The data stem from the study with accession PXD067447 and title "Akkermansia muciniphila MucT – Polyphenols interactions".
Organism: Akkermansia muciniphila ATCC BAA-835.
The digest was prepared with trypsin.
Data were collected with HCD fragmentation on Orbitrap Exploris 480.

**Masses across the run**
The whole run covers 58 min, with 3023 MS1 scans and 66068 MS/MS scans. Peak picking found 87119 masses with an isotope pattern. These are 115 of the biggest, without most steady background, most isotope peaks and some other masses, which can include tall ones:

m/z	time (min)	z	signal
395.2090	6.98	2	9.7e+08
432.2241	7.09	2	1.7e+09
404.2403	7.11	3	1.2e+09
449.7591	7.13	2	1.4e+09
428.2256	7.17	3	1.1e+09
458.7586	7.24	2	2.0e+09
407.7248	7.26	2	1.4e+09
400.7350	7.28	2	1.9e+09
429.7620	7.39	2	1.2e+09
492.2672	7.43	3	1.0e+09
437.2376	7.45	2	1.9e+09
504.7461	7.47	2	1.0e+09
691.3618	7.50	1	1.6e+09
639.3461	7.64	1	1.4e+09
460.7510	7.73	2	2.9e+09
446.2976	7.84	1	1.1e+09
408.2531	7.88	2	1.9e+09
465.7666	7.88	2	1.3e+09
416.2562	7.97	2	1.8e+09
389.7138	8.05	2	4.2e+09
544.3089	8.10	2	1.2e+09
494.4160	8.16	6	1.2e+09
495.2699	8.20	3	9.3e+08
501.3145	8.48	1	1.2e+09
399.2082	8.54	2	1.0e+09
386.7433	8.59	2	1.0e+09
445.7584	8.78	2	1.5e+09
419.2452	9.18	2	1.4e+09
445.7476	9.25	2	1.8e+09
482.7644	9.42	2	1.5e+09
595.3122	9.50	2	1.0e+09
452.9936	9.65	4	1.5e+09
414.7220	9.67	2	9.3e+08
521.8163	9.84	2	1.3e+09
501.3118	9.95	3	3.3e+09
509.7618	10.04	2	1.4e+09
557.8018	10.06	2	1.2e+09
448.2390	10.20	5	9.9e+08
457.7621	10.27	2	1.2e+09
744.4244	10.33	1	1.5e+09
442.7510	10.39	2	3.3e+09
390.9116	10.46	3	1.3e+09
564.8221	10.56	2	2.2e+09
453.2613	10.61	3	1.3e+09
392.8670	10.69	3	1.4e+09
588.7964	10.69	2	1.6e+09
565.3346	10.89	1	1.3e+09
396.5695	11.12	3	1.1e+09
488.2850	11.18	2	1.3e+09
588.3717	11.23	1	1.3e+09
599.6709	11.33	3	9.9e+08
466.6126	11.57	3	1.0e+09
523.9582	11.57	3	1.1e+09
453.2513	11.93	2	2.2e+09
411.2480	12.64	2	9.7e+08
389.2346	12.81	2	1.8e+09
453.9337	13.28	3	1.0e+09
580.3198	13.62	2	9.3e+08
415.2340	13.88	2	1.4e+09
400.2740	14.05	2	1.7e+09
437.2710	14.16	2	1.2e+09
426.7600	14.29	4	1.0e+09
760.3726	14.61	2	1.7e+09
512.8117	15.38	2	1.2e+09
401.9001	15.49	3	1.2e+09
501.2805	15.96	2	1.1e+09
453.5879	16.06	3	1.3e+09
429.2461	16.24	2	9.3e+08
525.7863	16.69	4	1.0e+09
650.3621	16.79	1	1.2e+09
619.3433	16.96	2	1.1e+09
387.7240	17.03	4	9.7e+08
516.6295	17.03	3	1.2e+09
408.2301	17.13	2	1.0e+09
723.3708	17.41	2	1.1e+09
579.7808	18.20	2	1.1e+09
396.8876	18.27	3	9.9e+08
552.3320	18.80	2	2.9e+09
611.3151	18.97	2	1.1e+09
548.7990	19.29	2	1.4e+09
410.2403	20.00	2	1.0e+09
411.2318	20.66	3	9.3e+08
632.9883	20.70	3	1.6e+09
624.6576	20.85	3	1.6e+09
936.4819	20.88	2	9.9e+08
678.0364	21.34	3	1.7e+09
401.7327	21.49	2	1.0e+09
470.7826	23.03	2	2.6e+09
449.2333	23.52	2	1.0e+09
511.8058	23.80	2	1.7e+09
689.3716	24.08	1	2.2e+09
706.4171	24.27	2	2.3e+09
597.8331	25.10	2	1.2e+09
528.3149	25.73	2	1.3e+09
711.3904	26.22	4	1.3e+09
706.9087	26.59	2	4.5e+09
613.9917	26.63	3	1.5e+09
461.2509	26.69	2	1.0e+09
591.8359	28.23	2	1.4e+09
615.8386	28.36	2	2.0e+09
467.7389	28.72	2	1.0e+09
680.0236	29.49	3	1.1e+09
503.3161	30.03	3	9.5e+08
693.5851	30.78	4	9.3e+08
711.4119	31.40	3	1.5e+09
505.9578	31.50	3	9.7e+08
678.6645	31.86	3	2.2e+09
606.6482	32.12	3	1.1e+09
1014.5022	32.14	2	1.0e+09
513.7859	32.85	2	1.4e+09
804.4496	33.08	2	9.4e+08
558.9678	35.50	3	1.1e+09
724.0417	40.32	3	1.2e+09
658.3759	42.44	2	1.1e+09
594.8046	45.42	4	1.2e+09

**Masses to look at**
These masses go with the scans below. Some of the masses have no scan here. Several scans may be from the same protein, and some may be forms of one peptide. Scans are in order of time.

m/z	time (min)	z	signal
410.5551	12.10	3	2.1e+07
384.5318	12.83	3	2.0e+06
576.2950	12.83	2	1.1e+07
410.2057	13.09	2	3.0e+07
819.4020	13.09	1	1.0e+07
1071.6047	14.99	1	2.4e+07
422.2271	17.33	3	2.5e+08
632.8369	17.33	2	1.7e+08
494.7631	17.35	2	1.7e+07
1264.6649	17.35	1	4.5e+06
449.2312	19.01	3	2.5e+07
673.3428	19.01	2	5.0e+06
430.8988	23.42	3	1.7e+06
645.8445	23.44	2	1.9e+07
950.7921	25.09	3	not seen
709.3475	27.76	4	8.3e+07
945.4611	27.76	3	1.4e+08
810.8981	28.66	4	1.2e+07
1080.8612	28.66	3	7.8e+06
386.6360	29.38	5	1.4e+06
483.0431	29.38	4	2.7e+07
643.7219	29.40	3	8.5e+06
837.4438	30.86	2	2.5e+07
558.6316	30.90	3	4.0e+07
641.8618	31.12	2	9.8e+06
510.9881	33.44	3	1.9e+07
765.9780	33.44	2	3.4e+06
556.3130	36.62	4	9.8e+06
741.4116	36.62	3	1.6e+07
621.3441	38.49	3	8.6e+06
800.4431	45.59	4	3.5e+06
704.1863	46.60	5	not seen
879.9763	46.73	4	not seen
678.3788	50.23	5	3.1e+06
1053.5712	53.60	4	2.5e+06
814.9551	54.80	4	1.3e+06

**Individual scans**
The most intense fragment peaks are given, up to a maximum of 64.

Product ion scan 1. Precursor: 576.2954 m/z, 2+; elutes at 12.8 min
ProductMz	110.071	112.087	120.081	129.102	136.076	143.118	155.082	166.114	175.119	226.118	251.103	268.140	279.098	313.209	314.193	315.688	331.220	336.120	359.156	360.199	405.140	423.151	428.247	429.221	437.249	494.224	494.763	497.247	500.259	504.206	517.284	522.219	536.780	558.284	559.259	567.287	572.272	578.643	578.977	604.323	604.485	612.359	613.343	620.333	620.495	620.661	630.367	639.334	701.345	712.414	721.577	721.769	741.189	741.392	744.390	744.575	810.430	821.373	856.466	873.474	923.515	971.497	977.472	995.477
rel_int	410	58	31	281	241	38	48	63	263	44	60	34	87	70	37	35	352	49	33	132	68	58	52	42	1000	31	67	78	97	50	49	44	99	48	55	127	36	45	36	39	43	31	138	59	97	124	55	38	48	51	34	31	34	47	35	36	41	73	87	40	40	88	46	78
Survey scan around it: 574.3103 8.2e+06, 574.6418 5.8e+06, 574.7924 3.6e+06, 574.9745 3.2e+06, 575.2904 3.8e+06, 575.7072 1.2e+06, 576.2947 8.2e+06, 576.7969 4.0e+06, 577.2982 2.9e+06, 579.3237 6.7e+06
Likeliest peptide: YDGSVIADRR
Conf.: almost certain
Matched peaks:
  112.087 imm R-NH3
  136.076 imm Y
  175.119 y1
  251.103 a2
  279.098 b2
  313.209 y2-H2O
  314.193 y2-NH3
  315.688 y5²⁺
  331.220 y2
  336.120 b3
  359.156 int DGSV
  405.140 b4-H2O
  423.151 b4
  428.247 y8-H2O²⁺
  429.221 y3-NH3
  437.249 y8²⁺
  494.224 a5
  494.763 y9²⁺
  500.259 y4-NH3
  504.206 b5-H2O
  517.284 y4
  522.219 b5
  567.287 p-H2O²⁺
  612.359 y5-H2O
  613.343 y5-NH3
  630.367 y5
  712.414 y6-NH3
  821.373 b8
  856.466 y8-NH3
  971.497 y9-NH3
  977.472 b9

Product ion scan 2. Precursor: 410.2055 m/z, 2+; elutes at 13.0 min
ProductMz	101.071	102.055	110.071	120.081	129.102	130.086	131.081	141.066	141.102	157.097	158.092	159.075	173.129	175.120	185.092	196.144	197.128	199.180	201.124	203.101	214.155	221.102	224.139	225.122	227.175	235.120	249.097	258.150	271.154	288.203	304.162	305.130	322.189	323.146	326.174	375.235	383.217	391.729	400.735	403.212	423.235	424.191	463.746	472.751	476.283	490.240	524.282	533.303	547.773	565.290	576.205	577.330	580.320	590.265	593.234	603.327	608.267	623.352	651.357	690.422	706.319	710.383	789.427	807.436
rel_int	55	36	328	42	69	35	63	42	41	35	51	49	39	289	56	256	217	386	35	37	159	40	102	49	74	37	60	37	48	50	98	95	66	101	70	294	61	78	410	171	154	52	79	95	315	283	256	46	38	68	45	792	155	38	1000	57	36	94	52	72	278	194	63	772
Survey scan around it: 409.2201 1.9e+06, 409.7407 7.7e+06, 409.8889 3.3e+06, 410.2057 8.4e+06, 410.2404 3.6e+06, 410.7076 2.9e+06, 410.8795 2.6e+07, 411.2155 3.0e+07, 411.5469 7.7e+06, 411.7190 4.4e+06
Likeliest peptide: LLCGEER
Conf.: highly likely
Matched peaks:
  102.055 imm E
  158.092 y1-NH3
  175.120 y1
  199.180 a2
  227.175 b2
  304.162 y2
  576.205 y5-NH3
  593.234 y5
  706.319 y6
Likely co-fragmented peptide: TGQHPSVTTFR, charge 3, m/z 410.88; its peaks: b2 159.075, y2 322.189, y3 423.235, b4 424.191, y4 524.282, y5 623.352, y6 710.383, y7 807.436

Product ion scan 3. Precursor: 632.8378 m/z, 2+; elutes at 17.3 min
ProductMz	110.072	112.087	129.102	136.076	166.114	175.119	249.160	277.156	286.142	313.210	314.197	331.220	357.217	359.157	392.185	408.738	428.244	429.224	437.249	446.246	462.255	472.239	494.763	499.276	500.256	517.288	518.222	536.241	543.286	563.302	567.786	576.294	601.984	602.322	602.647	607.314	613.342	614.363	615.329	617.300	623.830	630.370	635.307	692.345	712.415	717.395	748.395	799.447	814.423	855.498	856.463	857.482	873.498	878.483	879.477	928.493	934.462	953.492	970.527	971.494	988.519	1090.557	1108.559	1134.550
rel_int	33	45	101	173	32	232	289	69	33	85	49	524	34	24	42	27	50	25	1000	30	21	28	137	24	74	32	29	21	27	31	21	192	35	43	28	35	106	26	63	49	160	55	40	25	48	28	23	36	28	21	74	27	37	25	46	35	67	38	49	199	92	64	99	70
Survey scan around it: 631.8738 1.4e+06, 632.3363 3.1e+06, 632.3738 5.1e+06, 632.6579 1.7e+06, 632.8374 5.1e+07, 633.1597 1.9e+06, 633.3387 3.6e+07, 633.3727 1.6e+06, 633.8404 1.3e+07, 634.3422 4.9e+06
Compared with scan 1, this peptide measures about 113.08 Da heavier. Recurring here: scan 1's y1, y2, y4, y5, y8²⁺ and y9²⁺. Shifted by that mass: scan 1's b2 to 392.185 (b3 here), b4 to 536.241 (b5 here), b5 to 635.307 (b6 here), b8 to 934.462 (b9 here), b9 to 1090.557 (b10 here).
Likeliest peptide: LYDGSVIADRR
Conf.: almost certain
Matched peaks:
  112.087 imm R-NH3
  136.076 imm Y
  175.119 y1
  249.160 a2
  277.156 b2
  313.210 y2-H2O
  314.197 y2-NH3
  331.220 y2
  357.217 int GSVI
  359.157 int DGSV
  392.185 b3
  408.738 y7²⁺
  428.244 y3-H2O
  429.224 y3-NH3
  437.249 y8²⁺
  446.246 y3
  494.763 y9²⁺
  499.276 y4-H2O
  500.256 y4-NH3
  517.288 y4
  518.222 b5-H2O
  536.241 b5
  567.786 y10-NH3²⁺
  576.294 y10²⁺
  607.314 a6
  613.342 y5-NH3
  617.300 b6-H2O
  623.830 p-H2O²⁺
  630.370 y5
  635.307 b6
  712.415 y6-NH3
  748.395 b7
  799.447 y7-NH3
  856.463 y8-NH3
  873.498 y8
  934.462 b9
  971.494 y9-NH3
  988.519 y9
  1090.557 b10
  1134.550 y10-NH3

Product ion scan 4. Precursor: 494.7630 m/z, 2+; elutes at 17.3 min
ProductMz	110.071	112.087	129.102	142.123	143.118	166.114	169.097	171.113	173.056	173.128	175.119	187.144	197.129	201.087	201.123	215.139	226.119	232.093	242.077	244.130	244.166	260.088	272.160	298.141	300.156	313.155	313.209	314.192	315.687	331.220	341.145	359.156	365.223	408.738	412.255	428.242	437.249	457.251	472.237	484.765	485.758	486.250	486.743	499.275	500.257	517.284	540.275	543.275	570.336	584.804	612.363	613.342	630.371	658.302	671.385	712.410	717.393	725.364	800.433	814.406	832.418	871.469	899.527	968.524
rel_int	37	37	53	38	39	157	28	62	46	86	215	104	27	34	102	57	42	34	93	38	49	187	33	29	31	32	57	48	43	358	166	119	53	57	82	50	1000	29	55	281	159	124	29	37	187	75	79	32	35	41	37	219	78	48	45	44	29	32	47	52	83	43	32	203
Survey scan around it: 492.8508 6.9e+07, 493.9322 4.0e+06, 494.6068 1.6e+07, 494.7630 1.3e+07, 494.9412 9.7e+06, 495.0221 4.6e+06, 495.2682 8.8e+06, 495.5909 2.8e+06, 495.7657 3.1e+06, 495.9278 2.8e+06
Relative to scan 1, this peptide measures about 163.06 Da lighter. Shared peaks include that scan's y1, y2, y4, y5, y5²⁺ and y8²⁺. Shifted by that mass: that scan's b3 to 173.056 (b2 here), b4 to 260.088 (b3 here), b5 to 359.156 (b4 here), b8 to 658.302 (b7 here), b9 to 814.406 (b8 here).
Likeliest peptide: DGSVIADRR
Conf.: almost certain
Matched peaks:
  112.087 imm R-NH3
  173.056 b2
  175.119 y1
  226.119 int GSV-H2O
  232.093 a3
  242.077 b3-H2O
  244.130 int GSV
  260.088 b3
  300.156 int IAD
  313.209 y2-H2O
  314.192 y2-NH3
  315.687 y5²⁺
  331.220 y2
  341.145 b4-H2O
  359.156 b4
  365.223 y6²⁺
  408.738 y7²⁺
  437.249 y8²⁺
  472.237 b5
  485.758 p-H2O²⁺
  486.250 p-NH3²⁺
  499.275 y4-H2O
  500.257 y4-NH3
  517.284 y4
  543.275 b6
  612.363 y5-H2O
  613.342 y5-NH3
  630.371 y5
  658.302 b7
  712.410 y6-NH3
  814.406 b8

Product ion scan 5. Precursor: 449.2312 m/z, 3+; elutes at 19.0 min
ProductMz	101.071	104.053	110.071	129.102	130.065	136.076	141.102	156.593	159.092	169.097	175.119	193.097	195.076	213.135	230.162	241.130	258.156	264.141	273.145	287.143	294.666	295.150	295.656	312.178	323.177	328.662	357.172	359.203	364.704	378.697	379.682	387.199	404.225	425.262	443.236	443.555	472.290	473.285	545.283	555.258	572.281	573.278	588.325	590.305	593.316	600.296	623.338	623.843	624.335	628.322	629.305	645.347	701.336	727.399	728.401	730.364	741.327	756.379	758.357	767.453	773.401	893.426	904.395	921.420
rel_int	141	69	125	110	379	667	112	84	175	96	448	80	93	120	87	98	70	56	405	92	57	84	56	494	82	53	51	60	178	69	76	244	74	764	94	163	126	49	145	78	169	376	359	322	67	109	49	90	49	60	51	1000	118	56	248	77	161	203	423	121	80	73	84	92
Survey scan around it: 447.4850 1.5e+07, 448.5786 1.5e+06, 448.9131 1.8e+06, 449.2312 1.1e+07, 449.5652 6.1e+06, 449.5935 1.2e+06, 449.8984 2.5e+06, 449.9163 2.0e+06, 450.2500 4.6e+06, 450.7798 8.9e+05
Likeliest peptide: TREWQGYLHR
Conf.: almost certain
Matched peaks:
  101.071 imm Q
  110.071 imm H
  136.076 imm Y
  156.593 y2²⁺
  159.092 imm W
  175.119 y1
  213.135 y3²⁺
  230.162 a2
  241.130 b2-NH3
  258.156 b2
  287.143 b4²⁺
  294.666 y4²⁺
  295.150 y2-NH3
  312.178 y2
  323.177 y5²⁺
  359.203 a3
  378.697 y6-NH3²⁺
  379.682 b6²⁺
  387.199 b3
  425.262 y3
  443.555 p-NH3³⁺
  545.283 a4
  573.278 b4
  588.325 y4
  628.322 y5-NH3
  645.347 y5
  701.336 b5
  730.364 a6
  741.327 b6-NH3
  756.379 y6-NH3
  758.357 b6
  773.401 y6
  893.426 a7
  904.395 b7-NH3
  921.420 b7

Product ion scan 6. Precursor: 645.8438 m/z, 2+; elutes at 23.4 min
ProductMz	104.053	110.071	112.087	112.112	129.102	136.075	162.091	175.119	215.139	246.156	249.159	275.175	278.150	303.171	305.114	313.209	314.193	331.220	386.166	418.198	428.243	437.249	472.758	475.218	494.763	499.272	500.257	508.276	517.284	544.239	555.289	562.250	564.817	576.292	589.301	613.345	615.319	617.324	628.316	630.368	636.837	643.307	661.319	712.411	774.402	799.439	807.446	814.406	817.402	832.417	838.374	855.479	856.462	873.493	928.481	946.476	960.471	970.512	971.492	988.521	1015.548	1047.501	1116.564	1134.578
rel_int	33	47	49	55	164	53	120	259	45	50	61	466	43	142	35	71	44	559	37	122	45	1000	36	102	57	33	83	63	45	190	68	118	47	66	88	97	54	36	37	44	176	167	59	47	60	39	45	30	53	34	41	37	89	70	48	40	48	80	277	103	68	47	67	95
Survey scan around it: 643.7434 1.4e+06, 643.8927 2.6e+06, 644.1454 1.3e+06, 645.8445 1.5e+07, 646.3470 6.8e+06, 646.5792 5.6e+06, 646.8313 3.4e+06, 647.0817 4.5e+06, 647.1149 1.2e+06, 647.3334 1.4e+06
Compared with scan 3, the neutral mass is about 26.01 Da heavier. Recurring here: that scan's y2, y4, y5, y8, y8²⁺, y9, y9²⁺ and y10²⁺. Moved by the same mass: scan 3's b2 to 303.171, b3 to 418.198, b5 to 562.250, b6 to 661.319, b7 to 774.402.
Likeliest peptide: [+26.0157]-LYDGSVIADRR
Conf.: highly likely
Matched peaks:
  112.087 imm R-NH3
  112.112 a1
  136.075 imm Y
  175.119 y1
  275.175 a2
  303.171 b2
  313.209 y2-H2O
  314.193 y2-NH3
  331.220 y2
  418.198 b3
  437.249 y8²⁺
  475.218 b4
  494.763 y9²⁺
  499.272 y4-H2O
  500.257 y4-NH3
  517.284 y4
  544.239 b5-H2O
  562.250 b5
  576.292 y10²⁺
  613.345 y5-NH3
  630.368 y5
  636.837 p-H2O²⁺
  643.307 b6-H2O
  661.319 b6
  712.411 y6-NH3
  774.402 b7
  799.439 y7-NH3
  855.479 y8-H2O
  856.462 y8-NH3
  873.493 y8
  960.471 b9
  970.512 y9-H2O
  971.492 y9-NH3
  988.521 y9
  1116.564 b10

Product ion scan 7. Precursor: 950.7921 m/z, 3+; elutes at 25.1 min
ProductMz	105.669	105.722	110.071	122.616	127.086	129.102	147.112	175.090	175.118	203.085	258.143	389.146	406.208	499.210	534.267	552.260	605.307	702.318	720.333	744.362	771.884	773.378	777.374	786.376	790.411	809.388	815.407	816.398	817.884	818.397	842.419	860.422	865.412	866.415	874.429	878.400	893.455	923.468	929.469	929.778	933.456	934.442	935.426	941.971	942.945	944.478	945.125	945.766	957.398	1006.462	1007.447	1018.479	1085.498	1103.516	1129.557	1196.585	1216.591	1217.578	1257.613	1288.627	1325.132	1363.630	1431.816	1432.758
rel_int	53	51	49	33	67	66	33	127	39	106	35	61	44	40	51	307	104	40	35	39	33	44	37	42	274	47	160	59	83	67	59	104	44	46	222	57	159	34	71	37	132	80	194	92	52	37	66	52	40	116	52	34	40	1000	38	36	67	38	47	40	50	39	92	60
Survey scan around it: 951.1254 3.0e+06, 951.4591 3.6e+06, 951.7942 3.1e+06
Likeliest peptide: AMADANKIKWQTEM[+15.9949]LPAGGTDAGAMQK
Conf.: almost certain
Matched peaks:
  129.102 y1-H2O
  147.112 y1
  175.090 a2
  203.085 b2
  258.143 y2-NH3
  389.146 b4
  406.208 y3
  499.210 int PAGGTD
  534.267 y5
  552.260 y12²⁺
  605.307 y6
  702.318 b7
  720.333 y7
  744.362 b13²⁺
  815.407 b8
  817.884 b14²⁺
  865.412 b15-H2O²⁺
  874.429 b15²⁺
  878.400 y9
  935.426 y10
  945.125 p-NH3³⁺
  1006.462 y11
  1018.479 y19²⁺
  1085.498 y12-H2O
  1103.516 y12
  1216.591 y13
  1363.630 y14

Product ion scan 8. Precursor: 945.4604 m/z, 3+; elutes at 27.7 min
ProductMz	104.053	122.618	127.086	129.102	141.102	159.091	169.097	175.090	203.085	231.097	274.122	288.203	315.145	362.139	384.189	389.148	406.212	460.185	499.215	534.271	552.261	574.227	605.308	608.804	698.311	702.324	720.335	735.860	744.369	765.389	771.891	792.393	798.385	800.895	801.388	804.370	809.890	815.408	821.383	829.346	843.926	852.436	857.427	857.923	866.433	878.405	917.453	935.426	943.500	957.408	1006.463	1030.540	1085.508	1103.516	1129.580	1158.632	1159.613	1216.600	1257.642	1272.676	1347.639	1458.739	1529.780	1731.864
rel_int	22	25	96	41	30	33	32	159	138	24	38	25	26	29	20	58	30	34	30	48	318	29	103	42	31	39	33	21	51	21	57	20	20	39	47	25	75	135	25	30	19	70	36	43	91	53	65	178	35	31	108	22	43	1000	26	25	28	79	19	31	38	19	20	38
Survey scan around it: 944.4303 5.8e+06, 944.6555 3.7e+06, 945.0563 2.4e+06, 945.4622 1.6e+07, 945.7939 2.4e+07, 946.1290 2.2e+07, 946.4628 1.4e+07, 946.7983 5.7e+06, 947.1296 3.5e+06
Against scan 7, this peptide measures about 16.00 Da lighter. The peaks in common include scan 7's y6, y7, y9, y10, y11, y12, y12²⁺ and y13. Moved by the same mass, divided by the ion's charge: that scan's b14²⁺ to 809.890, b15²⁺ to 866.433, y14 to 1347.639.
Likeliest peptide: AMADANKIKWQTEMLPAGGTDAGAMQK
Conf.: almost certain
Matched peaks:
  104.053 imm M
  129.102 y1-H2O
  141.102 int PA-CO
  159.091 imm W
  169.097 int PA
  175.090 a2
  203.085 b2
  231.097 int TE
  274.122 b3
  315.145 int WQ
  362.139 int TEM
  384.189 int PAGGT
  389.148 b4
  406.212 y3
  460.185 b5
  499.215 int PAGGTD
  534.271 y5
  552.261 y12²⁺
  574.227 b6
  605.308 y6
  608.804 y13²⁺
  702.324 b7
  720.335 y7
  735.860 b13-NH3²⁺
  744.369 b13²⁺
  798.385 b8-NH3
  809.890 b14²⁺
  815.408 b8
  821.383 y8
  857.427 b15-H2O²⁺
  857.923 b15-NH3²⁺
  866.433 b15²⁺
  878.405 y9
  935.426 y10
  943.500 b9
  1006.463 y11
  1085.508 y12-H2O
  1103.516 y12
  1129.580 b10
  1216.600 y13
  1257.642 b11
  1347.639 y14
  1731.864 b15

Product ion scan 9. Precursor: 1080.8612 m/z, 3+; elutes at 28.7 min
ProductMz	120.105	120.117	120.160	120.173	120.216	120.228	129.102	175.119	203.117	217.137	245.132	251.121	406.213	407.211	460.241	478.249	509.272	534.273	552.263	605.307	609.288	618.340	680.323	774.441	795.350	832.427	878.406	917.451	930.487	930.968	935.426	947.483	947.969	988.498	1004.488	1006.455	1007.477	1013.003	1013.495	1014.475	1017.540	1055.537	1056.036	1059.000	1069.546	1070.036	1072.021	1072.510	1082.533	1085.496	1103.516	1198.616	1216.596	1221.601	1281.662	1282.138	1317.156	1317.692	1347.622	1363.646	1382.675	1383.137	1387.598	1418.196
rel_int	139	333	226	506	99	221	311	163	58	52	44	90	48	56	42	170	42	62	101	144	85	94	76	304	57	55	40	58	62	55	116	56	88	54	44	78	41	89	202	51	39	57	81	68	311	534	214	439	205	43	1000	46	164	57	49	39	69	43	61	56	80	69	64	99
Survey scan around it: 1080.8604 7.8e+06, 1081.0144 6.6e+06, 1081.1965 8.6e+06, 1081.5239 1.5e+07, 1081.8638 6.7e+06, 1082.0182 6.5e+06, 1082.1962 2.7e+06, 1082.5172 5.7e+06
Relative to scan 8, the neutral mass is about 406.20 Da heavier. The peaks in common include scan 8's y6, y9, y10, y11, y12, y12²⁺, y13 and y14. Shifted by that mass, divided by the ion's charge: that scan's b2 to 609.288 (b5 here), b3 to 680.323 (b6 here), b4 to 795.350 (b7 here), b8 to 1221.601 (b11 here), b13²⁺ to 947.483 (b16²⁺ here).
Likeliest peptide: FMKAMADANKIKWQTEMLPAGGTDAGAMQK
Conf.: almost certain
Matched peaks:
  129.102 y1-H2O
  251.121 a2
  406.213 y3
  407.211 b3
  460.241 b4-H2O
  478.249 b4
  534.273 y5
  552.263 y12²⁺
  605.307 y6
  609.288 b5
  680.323 b6
  795.350 b7
  832.427 b14²⁺
  878.406 y9
  935.426 y10
  947.483 b16²⁺
  1004.488 b17-NH3²⁺
  1006.455 y11
  1013.003 b17²⁺
  1069.546 b18²⁺
  1085.496 y12-H2O
  1103.516 y12
  1216.596 y13
  1221.601 b11
  1347.622 y14
  1382.675 b26²⁺
  1418.196 b27²⁺

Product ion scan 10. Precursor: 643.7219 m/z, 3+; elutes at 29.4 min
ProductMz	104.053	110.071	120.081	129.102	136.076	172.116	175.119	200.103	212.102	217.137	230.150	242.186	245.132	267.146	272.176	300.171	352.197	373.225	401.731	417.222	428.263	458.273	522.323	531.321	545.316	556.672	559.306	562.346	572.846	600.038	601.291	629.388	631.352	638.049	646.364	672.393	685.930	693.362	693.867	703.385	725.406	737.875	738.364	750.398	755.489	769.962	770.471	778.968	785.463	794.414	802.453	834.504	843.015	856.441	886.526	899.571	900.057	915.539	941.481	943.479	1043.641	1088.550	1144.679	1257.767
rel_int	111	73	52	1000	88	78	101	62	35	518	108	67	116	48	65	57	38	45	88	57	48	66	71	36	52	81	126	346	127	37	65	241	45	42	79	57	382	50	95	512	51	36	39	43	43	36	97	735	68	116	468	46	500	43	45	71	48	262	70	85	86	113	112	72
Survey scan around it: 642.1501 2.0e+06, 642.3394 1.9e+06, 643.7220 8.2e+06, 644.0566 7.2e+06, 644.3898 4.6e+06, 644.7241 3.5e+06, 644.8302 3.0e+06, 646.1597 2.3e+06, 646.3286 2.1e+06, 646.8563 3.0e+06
Likeliest peptide: MIKWILTKIVGTKNQR
Conf.: almost certain
Matched peaks:
  104.053 imm M
  175.119 y1
  217.137 a2
  230.150 int TK
  242.186 int IK
  245.132 b2
  272.176 int WI-CO
  300.171 int WI
  352.197 y6²⁺
  373.225 b3
  401.731 y7²⁺
  417.222 y3
  428.263 int IKW
  458.273 y8²⁺
  522.323 y9²⁺
  545.316 y4
  559.306 b4
  562.346 y14³⁺
  572.846 y10²⁺
  600.038 y15³⁺
  629.388 y11²⁺
  638.049 p-NH3³⁺
  646.364 y5
  672.393 b5
  685.930 y12²⁺
  703.385 y6
  769.962 y13-H2O²⁺
  778.968 y13²⁺
  802.453 y7
  834.504 y14-NH3²⁺
  843.015 y14²⁺
  886.526 b7
  915.539 y8
  1043.641 y9
  1144.679 y10
  1257.767 y11
Likely co-fragmented peptide: AQFFYGNATLR, charge 2, m/z 644.33; its peaks: b2 200.103, y6 631.352, y7 794.414, y8 941.481, y9 1088.550

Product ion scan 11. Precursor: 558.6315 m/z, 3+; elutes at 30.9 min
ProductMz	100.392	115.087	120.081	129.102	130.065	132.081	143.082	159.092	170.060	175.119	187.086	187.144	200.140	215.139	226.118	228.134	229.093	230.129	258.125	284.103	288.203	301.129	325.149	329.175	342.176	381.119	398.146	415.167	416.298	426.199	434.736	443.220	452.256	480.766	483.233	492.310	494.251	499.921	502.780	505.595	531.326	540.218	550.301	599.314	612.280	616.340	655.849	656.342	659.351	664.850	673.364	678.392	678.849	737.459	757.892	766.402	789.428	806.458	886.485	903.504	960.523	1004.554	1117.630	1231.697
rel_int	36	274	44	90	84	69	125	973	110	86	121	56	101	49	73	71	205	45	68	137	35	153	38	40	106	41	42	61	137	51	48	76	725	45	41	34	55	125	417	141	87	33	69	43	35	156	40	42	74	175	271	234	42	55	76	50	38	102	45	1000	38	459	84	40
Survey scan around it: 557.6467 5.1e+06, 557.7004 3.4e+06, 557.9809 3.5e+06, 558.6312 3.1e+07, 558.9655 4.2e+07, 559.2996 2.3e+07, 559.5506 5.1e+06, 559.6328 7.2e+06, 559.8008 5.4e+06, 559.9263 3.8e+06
Likeliest peptide: AAWNNITPQFDKLR
Conf.: almost certain
Matched peaks:
  115.087 a2
  120.081 imm F
  143.082 b2
  159.092 imm W
  175.119 y1
  187.144 int IT-CO
  200.140 y3-NH3²⁺
  215.139 int IT
  226.118 int PQ
  228.134 int NI
  229.093 int NN
  230.129 int AW-CO
  258.125 int AW
  288.203 y2
  301.129 int WN
  342.176 int NNI
  416.298 y3
  452.256 y7²⁺
  502.780 y8²⁺
  531.326 y4
  540.218 b5-NH3
  616.340 y10²⁺
  664.850 y11-NH3²⁺
  673.364 y11²⁺
  678.392 y5
  757.892 y12-NH3²⁺
  766.402 y12²⁺
  789.428 y6-NH3
  806.458 y6
  886.485 y7-NH3
  903.504 y7
  1004.554 y8
  1117.630 y9

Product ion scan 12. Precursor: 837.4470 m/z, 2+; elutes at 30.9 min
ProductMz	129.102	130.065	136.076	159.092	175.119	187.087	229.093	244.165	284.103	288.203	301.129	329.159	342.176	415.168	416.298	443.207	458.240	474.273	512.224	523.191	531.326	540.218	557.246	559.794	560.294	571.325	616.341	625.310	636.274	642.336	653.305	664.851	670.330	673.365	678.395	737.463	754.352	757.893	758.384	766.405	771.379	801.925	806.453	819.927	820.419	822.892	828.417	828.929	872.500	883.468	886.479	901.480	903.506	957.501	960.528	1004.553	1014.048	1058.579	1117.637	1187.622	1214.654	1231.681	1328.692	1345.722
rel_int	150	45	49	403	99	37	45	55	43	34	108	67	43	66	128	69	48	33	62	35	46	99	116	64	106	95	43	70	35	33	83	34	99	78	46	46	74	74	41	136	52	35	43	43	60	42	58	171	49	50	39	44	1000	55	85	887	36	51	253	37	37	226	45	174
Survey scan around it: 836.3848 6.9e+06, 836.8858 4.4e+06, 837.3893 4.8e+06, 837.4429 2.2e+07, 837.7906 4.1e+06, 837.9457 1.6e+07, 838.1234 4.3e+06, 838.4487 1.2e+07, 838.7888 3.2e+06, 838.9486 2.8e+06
Same neutral mass as scan 11, in a different charge state and at about the same time. The peaks in common include that scan's y5, y6, y7, y8, y9, y10²⁺, y11²⁺ and y12²⁺.
Likeliest peptide: AAWNNITPQFDKLR
Conf.: almost certain
Matched peaks:
  159.092 imm W
  175.119 y1
  229.093 int NN
  288.203 y2
  301.129 int WN
  329.159 b3
  342.176 int NNI
  416.298 y3
  443.207 b4
  531.326 y4
  540.218 b5-NH3
  557.246 b5
  616.341 y10²⁺
  642.336 a6
  653.305 b6-NH3
  664.851 y11-NH3²⁺
  670.330 b6
  673.365 y11²⁺
  678.395 y5
  754.352 b7-NH3
  757.893 y12-NH3²⁺
  766.405 y12²⁺
  771.379 b7
  801.925 y13²⁺
  806.453 y6
  828.929 p-NH3²⁺
  886.479 y7-NH3
  903.506 y7
  1004.553 y8
  1117.637 y9
  1214.654 y10-NH3
  1231.681 y10
  1328.692 y11-NH3
  1345.722 y11

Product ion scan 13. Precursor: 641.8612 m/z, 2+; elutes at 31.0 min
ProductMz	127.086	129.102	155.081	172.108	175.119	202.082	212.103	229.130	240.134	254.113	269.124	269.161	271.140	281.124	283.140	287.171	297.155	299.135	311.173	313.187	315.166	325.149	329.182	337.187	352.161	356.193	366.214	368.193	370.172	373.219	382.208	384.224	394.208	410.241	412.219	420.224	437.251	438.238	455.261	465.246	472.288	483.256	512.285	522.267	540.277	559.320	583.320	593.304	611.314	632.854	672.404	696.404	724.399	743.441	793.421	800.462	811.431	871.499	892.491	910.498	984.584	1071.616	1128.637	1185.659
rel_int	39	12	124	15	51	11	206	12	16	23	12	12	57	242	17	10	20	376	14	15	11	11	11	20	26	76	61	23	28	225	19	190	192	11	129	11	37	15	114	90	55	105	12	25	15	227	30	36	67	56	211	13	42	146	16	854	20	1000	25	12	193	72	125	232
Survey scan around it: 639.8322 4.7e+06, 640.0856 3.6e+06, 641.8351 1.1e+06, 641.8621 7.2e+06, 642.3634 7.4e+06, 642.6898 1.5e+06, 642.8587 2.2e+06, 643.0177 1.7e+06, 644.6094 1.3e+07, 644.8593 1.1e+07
Likeliest peptide: PGGSIAGAISVPTR
Conf.: almost certain
Matched peaks:
  127.086 a2
  155.081 b2
  175.119 y1
  202.082 int GGS
  212.103 b3
  271.140 a4
  281.124 b4-H2O
  299.135 b4
  313.187 int IAGA
  315.166 int GGSI
  329.182 int GSIA
  356.193 y3-NH3
  373.219 y3
  384.224 a5
  394.208 b5-H2O
  412.219 b5
  455.261 y4-NH3
  465.246 b6-H2O
  472.288 y4
  483.256 b6
  512.285 a7
  522.267 b7-H2O
  540.277 b7
  559.320 y5
  583.320 a8
  593.304 b8-H2O
  611.314 b8
  632.854 p-H2O²⁺
  672.404 y6
  696.404 a9
  724.399 b9
  743.441 y7
  793.421 b10-H2O
  800.462 y8
  811.431 b10
  871.499 y9
  892.491 b11-H2O
  910.498 b11
  984.584 y10
  1071.616 y11
  1128.637 y12
  1185.659 y13

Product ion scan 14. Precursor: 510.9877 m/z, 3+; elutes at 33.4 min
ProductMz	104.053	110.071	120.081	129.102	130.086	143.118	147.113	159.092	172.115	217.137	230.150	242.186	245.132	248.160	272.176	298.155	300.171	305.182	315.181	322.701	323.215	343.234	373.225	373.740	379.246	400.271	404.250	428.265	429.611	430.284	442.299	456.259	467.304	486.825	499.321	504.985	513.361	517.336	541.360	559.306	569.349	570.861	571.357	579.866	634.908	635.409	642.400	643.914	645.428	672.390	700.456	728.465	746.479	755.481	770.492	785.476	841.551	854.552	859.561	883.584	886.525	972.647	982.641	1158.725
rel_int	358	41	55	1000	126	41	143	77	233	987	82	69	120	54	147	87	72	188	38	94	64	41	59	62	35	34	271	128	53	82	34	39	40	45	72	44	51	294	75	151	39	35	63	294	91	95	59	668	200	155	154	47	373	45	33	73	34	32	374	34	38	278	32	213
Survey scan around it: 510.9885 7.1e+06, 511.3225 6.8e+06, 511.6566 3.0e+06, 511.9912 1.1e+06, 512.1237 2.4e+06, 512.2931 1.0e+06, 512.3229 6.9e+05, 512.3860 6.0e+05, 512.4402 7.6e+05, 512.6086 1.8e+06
Compared with scan 10, the neutral mass is about 398.20 Da lighter. Recurring here: scan 10's b2, b3, b4, b5 and b7. Shifted by that mass: scan 10's y4 to 147.113 (y1 here), y5 to 248.160 (y2 here), y6 to 305.182 (y3 here), y7 to 404.250 (y4 here), y8 to 517.336 (y5 here).
Likeliest peptide: MIKWILTKIVGTK
Conf.: almost certain
Matched peaks:
  104.053 imm M
  129.102 y1-H2O
  130.086 y1-NH3
  147.113 y1
  159.092 imm W
  217.137 a2
  230.150 y2-H2O
  242.186 int IK
  245.132 b2
  248.160 y2
  272.176 int WI-CO
  300.171 int WI
  305.182 y3
  315.181 int KW
  323.215 y6²⁺
  343.234 int LTK
  373.225 b3
  373.740 y7²⁺
  404.250 y4
  428.265 int IKW
  429.611 y11³⁺
  430.284 y8²⁺
  442.299 int TKIV
  467.304 y12³⁺
  486.825 y9²⁺
  499.321 y5-H2O
  504.985 p-H2O³⁺
  517.336 y5
  559.306 b4
  570.861 y10-H2O²⁺
  571.357 y10-NH3²⁺
  579.866 y10²⁺
  634.908 y11-H2O²⁺
  635.409 y11-H2O²⁺+i
  642.400 b11²⁺
  643.914 y11²⁺
  645.428 y6
  672.390 b5
  700.456 y12²⁺
  728.465 y7-H2O
  746.479 y7
  785.476 b6
  841.551 y8-H2O
  859.561 y8
  886.525 b7
  972.647 y9
  1158.725 y10

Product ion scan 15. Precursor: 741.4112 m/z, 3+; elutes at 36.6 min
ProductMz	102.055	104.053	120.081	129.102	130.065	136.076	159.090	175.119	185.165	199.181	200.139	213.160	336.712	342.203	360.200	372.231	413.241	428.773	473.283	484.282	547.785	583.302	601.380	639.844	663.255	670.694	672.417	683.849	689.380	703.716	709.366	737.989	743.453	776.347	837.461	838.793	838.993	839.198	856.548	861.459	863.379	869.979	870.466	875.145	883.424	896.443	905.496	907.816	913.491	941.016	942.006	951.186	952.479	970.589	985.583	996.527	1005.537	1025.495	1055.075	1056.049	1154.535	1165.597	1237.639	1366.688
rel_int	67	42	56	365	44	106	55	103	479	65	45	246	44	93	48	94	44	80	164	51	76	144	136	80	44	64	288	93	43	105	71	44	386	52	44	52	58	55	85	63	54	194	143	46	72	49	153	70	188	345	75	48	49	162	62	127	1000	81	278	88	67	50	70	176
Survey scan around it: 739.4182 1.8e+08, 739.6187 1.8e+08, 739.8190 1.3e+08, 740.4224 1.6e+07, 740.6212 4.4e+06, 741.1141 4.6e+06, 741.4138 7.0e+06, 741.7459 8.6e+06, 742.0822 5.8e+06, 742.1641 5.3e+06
Likeliest peptide: IVEAAPREELEEIAAKLNAR
Conf.: almost certain
Matched peaks:
  102.055 imm E
  175.119 y1
  185.165 a2
  200.139 int AK
  213.160 b2
  336.712 y6²⁺
  342.203 b3
  360.200 y3
  372.231 y7²⁺
  413.241 b4
  428.773 y8²⁺
  473.283 y4
  484.282 b5
  601.380 y5
  670.694 y18³⁺
  672.417 y6
  683.849 b12²⁺
  703.716 y19³⁺
  743.453 y7
  861.459 y15-NH3²⁺
  869.979 y15²⁺
  905.496 y16²⁺
  941.016 y17²⁺
  985.583 y9
  996.527 y18-H2O²⁺
  1005.537 y18²⁺
  1055.075 y19²⁺
  1237.639 b11
  1366.688 b12

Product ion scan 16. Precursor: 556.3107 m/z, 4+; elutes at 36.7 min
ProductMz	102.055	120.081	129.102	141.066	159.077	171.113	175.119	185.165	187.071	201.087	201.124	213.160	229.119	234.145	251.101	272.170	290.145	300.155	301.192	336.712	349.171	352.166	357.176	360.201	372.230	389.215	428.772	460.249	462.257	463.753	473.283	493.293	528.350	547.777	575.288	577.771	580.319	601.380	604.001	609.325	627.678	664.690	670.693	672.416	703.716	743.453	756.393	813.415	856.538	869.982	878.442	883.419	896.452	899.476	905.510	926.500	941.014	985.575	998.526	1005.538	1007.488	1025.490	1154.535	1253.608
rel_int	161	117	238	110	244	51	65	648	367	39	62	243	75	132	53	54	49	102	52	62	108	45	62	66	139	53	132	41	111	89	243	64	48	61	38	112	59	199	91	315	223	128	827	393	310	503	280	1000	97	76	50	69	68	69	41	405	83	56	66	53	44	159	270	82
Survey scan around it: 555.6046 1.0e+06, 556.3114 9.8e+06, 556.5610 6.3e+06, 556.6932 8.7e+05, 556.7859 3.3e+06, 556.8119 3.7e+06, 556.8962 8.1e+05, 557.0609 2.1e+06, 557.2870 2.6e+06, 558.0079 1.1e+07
Same neutral mass as scan 15, at another charge and at about the same time. Recurring here: that scan's y7²⁺, y8²⁺, y9, y15²⁺, y17²⁺, y18²⁺, y18³⁺ and y19³⁺.
Likeliest peptide: IVEAAPREELEEIAAKLNAR
Conf.: almost certain
Matched peaks:
  102.055 imm E
  175.119 y1
  185.165 a2
  201.087 int EA
  201.124 int VE-CO
  213.160 b2
  229.119 int VE
  301.192 y5²⁺
  336.712 y6²⁺
  360.201 y3
  372.230 y7²⁺
  428.772 y8²⁺
  473.283 y4
  493.293 y9²⁺
  580.319 y15³⁺
  601.380 y5
  604.001 y16³⁺
  627.678 y17³⁺
  670.693 y18³⁺
  672.416 y6
  703.716 y19³⁺
  743.453 y7
  856.538 y8
  869.982 y15²⁺
  941.014 y17²⁺
  985.575 y9
  1005.538 y18²⁺
Likely co-fragmented peptide: GELGFFLDSK, charge 2, m/z 556.79; its peaks: b2 187.071, y2 234.145, b3 300.155, y3 349.171, b4 357.176, y4 462.257, y5 609.325, y6 756.393, y7 813.415, y8 926.500

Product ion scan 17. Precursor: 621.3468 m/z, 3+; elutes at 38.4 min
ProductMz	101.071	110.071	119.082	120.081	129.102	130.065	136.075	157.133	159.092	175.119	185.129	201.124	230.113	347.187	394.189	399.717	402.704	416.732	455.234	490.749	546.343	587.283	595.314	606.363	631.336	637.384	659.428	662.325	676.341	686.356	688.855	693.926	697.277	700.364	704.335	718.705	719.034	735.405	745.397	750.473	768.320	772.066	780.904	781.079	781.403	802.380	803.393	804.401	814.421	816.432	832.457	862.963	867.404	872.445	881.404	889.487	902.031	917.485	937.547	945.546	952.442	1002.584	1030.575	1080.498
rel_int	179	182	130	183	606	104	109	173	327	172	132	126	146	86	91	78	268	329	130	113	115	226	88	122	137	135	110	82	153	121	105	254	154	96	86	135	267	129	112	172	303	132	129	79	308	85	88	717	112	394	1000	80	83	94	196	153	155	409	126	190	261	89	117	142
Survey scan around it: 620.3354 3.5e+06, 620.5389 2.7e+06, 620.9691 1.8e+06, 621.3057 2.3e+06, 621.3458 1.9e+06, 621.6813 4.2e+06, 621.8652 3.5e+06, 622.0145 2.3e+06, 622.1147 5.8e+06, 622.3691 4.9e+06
Likeliest peptide: ERYLNQILPEAFAAVK
Conf.: highly likely
Matched peaks:
  101.071 imm Q
  120.081 imm F
  129.102 y1-H2O
  136.075 imm Y
  394.189 b6-NH3²⁺
  402.704 b6²⁺
  416.732 y8²⁺
  587.283 int PEAFAA
  606.363 y6
  676.341 b5
  735.405 y7
  804.401 b6
  832.457 y8
  889.487 a7
  917.485 b7
  945.546 y9
  1030.575 b8
Likely co-fragmented peptide: KEISWHQALAMMMER, charge 3, m/z 620.97; its peaks: y1 175.119, y6 768.320, b6 781.403, y7 881.404, y8 952.442, y9 1080.498

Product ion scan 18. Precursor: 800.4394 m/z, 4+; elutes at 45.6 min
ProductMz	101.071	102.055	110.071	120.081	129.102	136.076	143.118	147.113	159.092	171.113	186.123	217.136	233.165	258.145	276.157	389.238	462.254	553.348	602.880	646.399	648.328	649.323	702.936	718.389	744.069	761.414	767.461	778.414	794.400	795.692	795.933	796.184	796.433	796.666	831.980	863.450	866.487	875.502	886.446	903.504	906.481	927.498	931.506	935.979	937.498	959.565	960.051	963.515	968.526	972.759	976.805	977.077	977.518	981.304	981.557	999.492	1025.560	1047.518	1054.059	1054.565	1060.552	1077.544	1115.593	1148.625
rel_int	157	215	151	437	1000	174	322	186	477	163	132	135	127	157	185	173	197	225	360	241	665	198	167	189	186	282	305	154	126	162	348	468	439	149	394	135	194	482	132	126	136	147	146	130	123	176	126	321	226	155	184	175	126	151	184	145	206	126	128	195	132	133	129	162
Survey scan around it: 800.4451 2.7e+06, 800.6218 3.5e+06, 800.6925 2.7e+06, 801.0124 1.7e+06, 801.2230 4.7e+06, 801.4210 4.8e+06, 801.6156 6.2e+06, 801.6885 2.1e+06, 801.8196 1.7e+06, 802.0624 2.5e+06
Likeliest peptide: RLRPIVEQIVSIEESWNGKGQEFLLEK at M+1
Conf.: more likely than not
Alternative assignments: RLRPIVEQIVSIEESWN[+0.9840]GKGQEFLLEK - less likely
The 1 Da shift has two readings: isotope or deamidation.
Matched peaks (first sequence):
  101.071 imm Q
  102.055 imm E
  120.081 imm F
  129.102 y1-H2O
  147.113 y1
  159.092 imm W
  186.123 int GK
  258.145 y2-H2O
  276.157 y2
  389.238 y3
  553.348 b9²⁺
  602.880 b10²⁺
  646.399 b11²⁺
  702.936 b12²⁺
  761.414 y6-NH3
  767.461 b13²⁺
  795.692 p-H2O⁴⁺
  795.933 p-NH3⁴⁺
  796.184 p-NH3⁴⁺+i
  796.433 p-NH3⁴⁺+2i
  831.980 b14²⁺
  866.487 b15-H2O²⁺
  875.502 b15²⁺
  906.481 y7
  963.515 y8
  968.526 b16²⁺
  1025.560 b17²⁺
  1054.059 b18²⁺
  1054.565 b18²⁺+i
  1148.625 y10

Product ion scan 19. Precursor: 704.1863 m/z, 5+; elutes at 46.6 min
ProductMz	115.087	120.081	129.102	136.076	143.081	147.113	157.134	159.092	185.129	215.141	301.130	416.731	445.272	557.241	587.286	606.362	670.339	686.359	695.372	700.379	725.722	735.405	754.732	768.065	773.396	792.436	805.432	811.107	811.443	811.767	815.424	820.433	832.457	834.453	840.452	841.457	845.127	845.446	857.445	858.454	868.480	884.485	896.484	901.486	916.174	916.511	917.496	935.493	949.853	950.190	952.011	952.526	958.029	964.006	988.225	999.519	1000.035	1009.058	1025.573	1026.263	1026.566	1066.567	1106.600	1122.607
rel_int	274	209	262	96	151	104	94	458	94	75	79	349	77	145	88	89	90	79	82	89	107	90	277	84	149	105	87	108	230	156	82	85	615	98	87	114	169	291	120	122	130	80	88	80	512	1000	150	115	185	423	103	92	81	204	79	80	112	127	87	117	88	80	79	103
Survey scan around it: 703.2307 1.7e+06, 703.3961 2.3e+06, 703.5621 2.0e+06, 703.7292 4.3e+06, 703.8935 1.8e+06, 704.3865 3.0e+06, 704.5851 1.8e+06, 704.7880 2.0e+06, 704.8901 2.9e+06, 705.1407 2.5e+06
Compared with scan 17, the neutral mass is about 1654.88 Da heavier. The peaks in common include that scan's y6, y7, y8 and y8²⁺.
Likeliest peptide: AAWNNITPQFDKLRERYLNQILPEAFAAVK
Conf.: highly likely
Matched peaks:
  115.087 a2
  120.081 imm F
  129.102 y1-H2O
  136.076 imm Y
  143.081 b2
  147.113 y1
  159.092 imm W
  416.731 y8²⁺
  557.241 b5
  587.286 int PEAFAA
  606.362 y6
  670.339 b6
  735.405 y7
  815.424 y8-NH3
  820.433 b20³⁺
  832.457 y8
  916.174 y23³⁺
  916.511 y23³⁺+i
  949.853 y24³⁺
  950.190 y24³⁺+i
  1025.573 y26³⁺

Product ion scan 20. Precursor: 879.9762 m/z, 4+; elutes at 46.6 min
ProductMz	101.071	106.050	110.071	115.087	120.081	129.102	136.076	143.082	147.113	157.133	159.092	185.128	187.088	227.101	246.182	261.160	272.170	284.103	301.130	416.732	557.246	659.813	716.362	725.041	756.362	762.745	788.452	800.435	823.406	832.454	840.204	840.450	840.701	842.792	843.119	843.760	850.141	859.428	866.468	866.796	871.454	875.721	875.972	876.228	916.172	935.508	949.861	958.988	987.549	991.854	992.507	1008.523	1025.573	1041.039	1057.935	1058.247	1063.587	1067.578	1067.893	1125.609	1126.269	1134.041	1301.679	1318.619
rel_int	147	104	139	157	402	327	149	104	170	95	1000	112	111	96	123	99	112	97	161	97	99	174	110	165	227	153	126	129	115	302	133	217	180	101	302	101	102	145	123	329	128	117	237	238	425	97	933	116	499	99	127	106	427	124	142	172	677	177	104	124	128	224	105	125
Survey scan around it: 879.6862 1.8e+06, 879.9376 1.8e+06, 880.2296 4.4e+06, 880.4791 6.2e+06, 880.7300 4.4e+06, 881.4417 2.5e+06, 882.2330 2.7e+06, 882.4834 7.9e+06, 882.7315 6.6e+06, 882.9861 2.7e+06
Same neutral mass as scan 19, in a different charge state and at about the same time. The peaks in common include scan 19's b2, b5, y1, y8, y8²⁺, y23³⁺, y24³⁺ and y26³⁺.
Likeliest peptide: AAWNNITPQFDKLRERYLNQILPEAFAAVK
Conf.: highly likely
Matched peaks:
  101.071 imm Q
  115.087 a2
  120.081 imm F
  129.102 y1-H2O
  136.076 imm Y
  143.082 b2
  147.113 y1
  159.092 imm W
  227.101 int PE
  246.182 y2
  301.130 int WN
  416.732 y8²⁺
  557.246 b5
  832.454 y8
  875.721 p-NH3⁴⁺
  875.972 p-NH3⁴⁺+i
  876.228 p-NH3⁴⁺+2i
  916.172 y23³⁺
  949.861 y24³⁺
  987.549 y25³⁺
  1025.573 y26³⁺
  1063.587 y27³⁺
  1125.609 y28³⁺

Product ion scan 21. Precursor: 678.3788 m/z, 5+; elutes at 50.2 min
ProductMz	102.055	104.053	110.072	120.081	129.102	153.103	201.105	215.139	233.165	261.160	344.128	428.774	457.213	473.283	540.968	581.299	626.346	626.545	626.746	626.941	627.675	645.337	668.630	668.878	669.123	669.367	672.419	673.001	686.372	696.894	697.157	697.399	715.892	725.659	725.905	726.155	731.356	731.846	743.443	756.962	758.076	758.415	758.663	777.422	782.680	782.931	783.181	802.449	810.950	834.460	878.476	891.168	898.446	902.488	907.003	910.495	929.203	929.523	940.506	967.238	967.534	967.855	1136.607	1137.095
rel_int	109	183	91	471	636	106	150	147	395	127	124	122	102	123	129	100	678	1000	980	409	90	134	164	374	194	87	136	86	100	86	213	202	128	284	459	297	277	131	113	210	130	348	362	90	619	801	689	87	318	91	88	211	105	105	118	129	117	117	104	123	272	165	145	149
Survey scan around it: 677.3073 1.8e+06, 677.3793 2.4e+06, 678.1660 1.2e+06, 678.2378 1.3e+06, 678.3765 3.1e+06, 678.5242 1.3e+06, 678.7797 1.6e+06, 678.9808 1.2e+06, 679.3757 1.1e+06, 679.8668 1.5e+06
Relative to scan 16, this peptide measures about 1165.64 Da heavier. The peaks in common include scan 16's y4, y6, y7, y8²⁺ and y17³⁺.
Likeliest peptide: FLPMDLPPVRIVEAAPREELEEIAAKLNAR
Conf.: about even
Matched peaks:
  102.055 imm E
  104.053 imm M
  120.081 imm F
  233.165 a2
  261.160 b2
  428.774 y8²⁺
  473.283 y4
  626.346 y28⁵⁺
  626.545 y28⁵⁺+i
  626.746 y28⁵⁺+2i
  626.941 y28⁵⁺+3i
  627.675 y17³⁺
  672.419 y6
  743.443 y7
  891.168 y24³⁺

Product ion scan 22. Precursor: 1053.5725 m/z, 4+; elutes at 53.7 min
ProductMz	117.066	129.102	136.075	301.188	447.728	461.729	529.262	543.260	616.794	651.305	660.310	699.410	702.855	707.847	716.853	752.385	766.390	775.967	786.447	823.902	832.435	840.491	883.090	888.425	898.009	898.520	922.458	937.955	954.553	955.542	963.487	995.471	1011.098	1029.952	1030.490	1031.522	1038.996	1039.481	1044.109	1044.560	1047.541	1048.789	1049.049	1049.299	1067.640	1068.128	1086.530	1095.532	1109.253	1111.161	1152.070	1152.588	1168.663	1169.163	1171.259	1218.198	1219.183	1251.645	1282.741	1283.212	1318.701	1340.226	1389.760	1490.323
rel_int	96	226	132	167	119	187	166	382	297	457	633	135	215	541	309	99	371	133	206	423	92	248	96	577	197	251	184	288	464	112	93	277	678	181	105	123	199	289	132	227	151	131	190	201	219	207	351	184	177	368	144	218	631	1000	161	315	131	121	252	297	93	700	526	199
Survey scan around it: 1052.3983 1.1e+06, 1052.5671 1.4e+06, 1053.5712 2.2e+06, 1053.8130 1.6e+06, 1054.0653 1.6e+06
Likeliest peptide: SEQVQRGHYFSIVDEVDSILIDEARTPLIISGPAVVTR at M+1
Conf.: highly likely
Matched peaks:
  136.075 imm Y
  461.729 b8²⁺
  543.260 b9²⁺
  616.794 b10²⁺
  651.305 b11-H2O²⁺
  660.310 b11²⁺
  699.410 y7
  707.847 b12-H2O²⁺
  716.853 b12²⁺
  766.390 b13²⁺
  775.967 y15²⁺
  786.447 y8
  823.902 b14²⁺
  840.491 y16²⁺
  888.425 b15²⁺
  898.009 y17²⁺
  922.458 b8
  937.955 b16²⁺
  954.553 y18²⁺
  995.471 b17²⁺
  1011.098 y19²⁺
  1030.490 b18-NH3²⁺
  1038.996 b18²⁺
  1048.789 p-H2O⁴⁺
  1049.049 p-NH3⁴⁺
  1049.299 p-NH3⁴⁺+i
  1067.640 y20²⁺
  1086.530 b19-H2O²⁺
  1095.532 b19²⁺
  1111.161 y21²⁺
  1152.070 b20²⁺
  1168.663 y22²⁺
  1169.163 y22²⁺+i
  1171.259 b31³⁺
  1218.198 y23²⁺
  1282.741 y24²⁺
  1340.226 y25²⁺
  1389.760 y26²⁺

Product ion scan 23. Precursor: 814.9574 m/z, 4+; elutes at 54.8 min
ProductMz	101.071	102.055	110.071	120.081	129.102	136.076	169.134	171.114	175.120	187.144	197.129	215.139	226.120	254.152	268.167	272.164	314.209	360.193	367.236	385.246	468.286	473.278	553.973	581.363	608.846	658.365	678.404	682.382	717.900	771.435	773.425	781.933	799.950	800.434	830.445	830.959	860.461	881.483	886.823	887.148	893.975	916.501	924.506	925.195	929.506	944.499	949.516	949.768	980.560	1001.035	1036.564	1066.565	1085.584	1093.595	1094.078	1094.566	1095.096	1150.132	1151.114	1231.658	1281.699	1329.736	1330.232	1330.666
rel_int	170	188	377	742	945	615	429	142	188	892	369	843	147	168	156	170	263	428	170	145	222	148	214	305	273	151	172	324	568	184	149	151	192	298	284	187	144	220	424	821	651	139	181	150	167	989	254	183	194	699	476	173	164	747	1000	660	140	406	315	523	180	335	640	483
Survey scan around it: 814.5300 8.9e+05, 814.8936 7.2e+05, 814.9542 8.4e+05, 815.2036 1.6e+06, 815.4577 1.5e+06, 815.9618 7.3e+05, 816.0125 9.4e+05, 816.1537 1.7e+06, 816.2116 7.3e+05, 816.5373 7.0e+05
Likeliest peptide: TLVATLPVYLNALTGMGVHVVTVNDYLARR
Conf.: almost certain
Matched peaks:
  110.071 imm H
  136.076 imm Y
  171.114 int VA
  175.120 y1
  187.144 a2
  197.129 b2-H2O
  215.139 b2
  254.152 int VAT-H2O
  272.164 int VAT
  314.209 b3
  360.193 int PVY
  367.236 b4-H2O
  385.246 b4
  468.286 b5-H2O
  473.278 int LPVY
  581.363 b6-H2O
  678.404 y5
  771.435 y13²⁺
  799.950 y14²⁺
  886.823 y24³⁺
  893.975 y16²⁺
  924.506 y25³⁺
  944.499 y17²⁺
  1001.035 y18²⁺
  1036.564 y19²⁺
  1093.595 y20²⁺
  1150.132 y21²⁺
  1231.658 y22²⁺
  1281.699 b25-NH3²⁺
  1329.736 y24²⁺
  1330.232 y24²⁺+i

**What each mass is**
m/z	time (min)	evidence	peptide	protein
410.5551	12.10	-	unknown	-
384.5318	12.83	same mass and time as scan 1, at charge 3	YDGSVIADRR	Peptidase M42 family protein (B2UQG5)
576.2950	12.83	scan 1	YDGSVIADRR	Peptidase M42 family protein (B2UQG5)
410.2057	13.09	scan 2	LLCGEER	secA
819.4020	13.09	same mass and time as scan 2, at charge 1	LLCGEER	secA
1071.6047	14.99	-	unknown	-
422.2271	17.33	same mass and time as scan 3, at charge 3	LYDGSVIADRR	Peptidase M42 family protein (B2UQG5)
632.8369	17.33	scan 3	LYDGSVIADRR	Peptidase M42 family protein (B2UQG5)
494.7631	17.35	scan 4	DGSVIADRR	Peptidase M42 family protein (B2UQG5)
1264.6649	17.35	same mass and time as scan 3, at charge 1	LYDGSVIADRR	Peptidase M42 family protein (B2UQG5)
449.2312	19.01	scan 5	TREWQGYLHR	secA
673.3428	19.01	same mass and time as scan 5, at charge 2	TREWQGYLHR	secA
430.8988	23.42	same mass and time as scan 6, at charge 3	[+26.0157]-LYDGSVIADRR	Peptidase M42 family protein (B2UQG5)
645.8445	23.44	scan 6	[+26.0157]-LYDGSVIADRR	Peptidase M42 family protein (B2UQG5)
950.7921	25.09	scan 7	AMADANKIKWQTEM[+15.9949]LPAGGTDAGAMQK	Peptidase M42 family protein (B2UQG5)
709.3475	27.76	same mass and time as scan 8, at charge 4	AMADANKIKWQTEMLPAGGTDAGAMQK	Peptidase M42 family protein (B2UQG5)
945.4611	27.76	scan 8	AMADANKIKWQTEMLPAGGTDAGAMQK	Peptidase M42 family protein (B2UQG5)
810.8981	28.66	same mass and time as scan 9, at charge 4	FMKAMADANKIKWQTEMLPAGGTDAGAMQK	Peptidase M42 family protein (B2UQG5)
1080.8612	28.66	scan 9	FMKAMADANKIKWQTEMLPAGGTDAGAMQK	Peptidase M42 family protein (B2UQG5)
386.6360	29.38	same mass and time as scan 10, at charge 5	MIKWILTKIVGTKNQR	secA
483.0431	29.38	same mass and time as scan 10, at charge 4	MIKWILTKIVGTKNQR	secA
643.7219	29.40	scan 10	MIKWILTKIVGTKNQR	secA
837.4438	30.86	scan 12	AAWNNITPQFDKLR	secA
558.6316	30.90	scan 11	AAWNNITPQFDKLR	secA
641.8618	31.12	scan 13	PGGSIAGAISVPTR	Peptidase M42 family protein (B2UQG5)
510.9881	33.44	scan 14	MIKWILTKIVGTK	secA
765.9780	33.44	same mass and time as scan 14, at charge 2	MIKWILTKIVGTK	secA
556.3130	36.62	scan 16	IVEAAPREELEEIAAKLNAR	secA
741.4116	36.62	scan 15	IVEAAPREELEEIAAKLNAR	secA
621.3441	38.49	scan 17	ERYLNQILPEAFAAVK	secA
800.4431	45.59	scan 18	RLRPIVEQIVSIEESWNGKGQEFLLEK at M+1 (uncertain)	secA
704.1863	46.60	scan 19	AAWNNITPQFDKLRERYLNQILPEAFAAVK	secA
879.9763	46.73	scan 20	AAWNNITPQFDKLRERYLNQILPEAFAAVK	secA
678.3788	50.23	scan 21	FLPMDLPPVRIVEAAPREELEEIAAKLNAR (uncertain)	secA, if the peptide is right
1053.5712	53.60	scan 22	SEQVQRGHYFSIVDEVDSILIDEARTPLIISGPAVVTR at M+1	secA
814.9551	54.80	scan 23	TLVATLPVYLNALTGMGVHVVTVNDYLARR	secA

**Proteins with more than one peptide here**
- Scans 1, 3, 4, 6, 7, 8, 9 and 13: 6 peptides of Peptidase M42 family protein (Amuc_0867, B2UQG5). These scans cover residues 256-266, 270-299 and 302-315 of its 382 residues.
- Scans 2, 5, 10, 11, 12, 14, 15, 16, 17, 18, 19, 20, 22 and 23: 11 peptides of Protein translocase subunit SecA (secA, B2UPV6). These scans cover residues 1-16, 20-56, 67-86, 112-141, 146-152, 191-220 and 279-316 of its 1117 residues. Scan 21 may belong here too.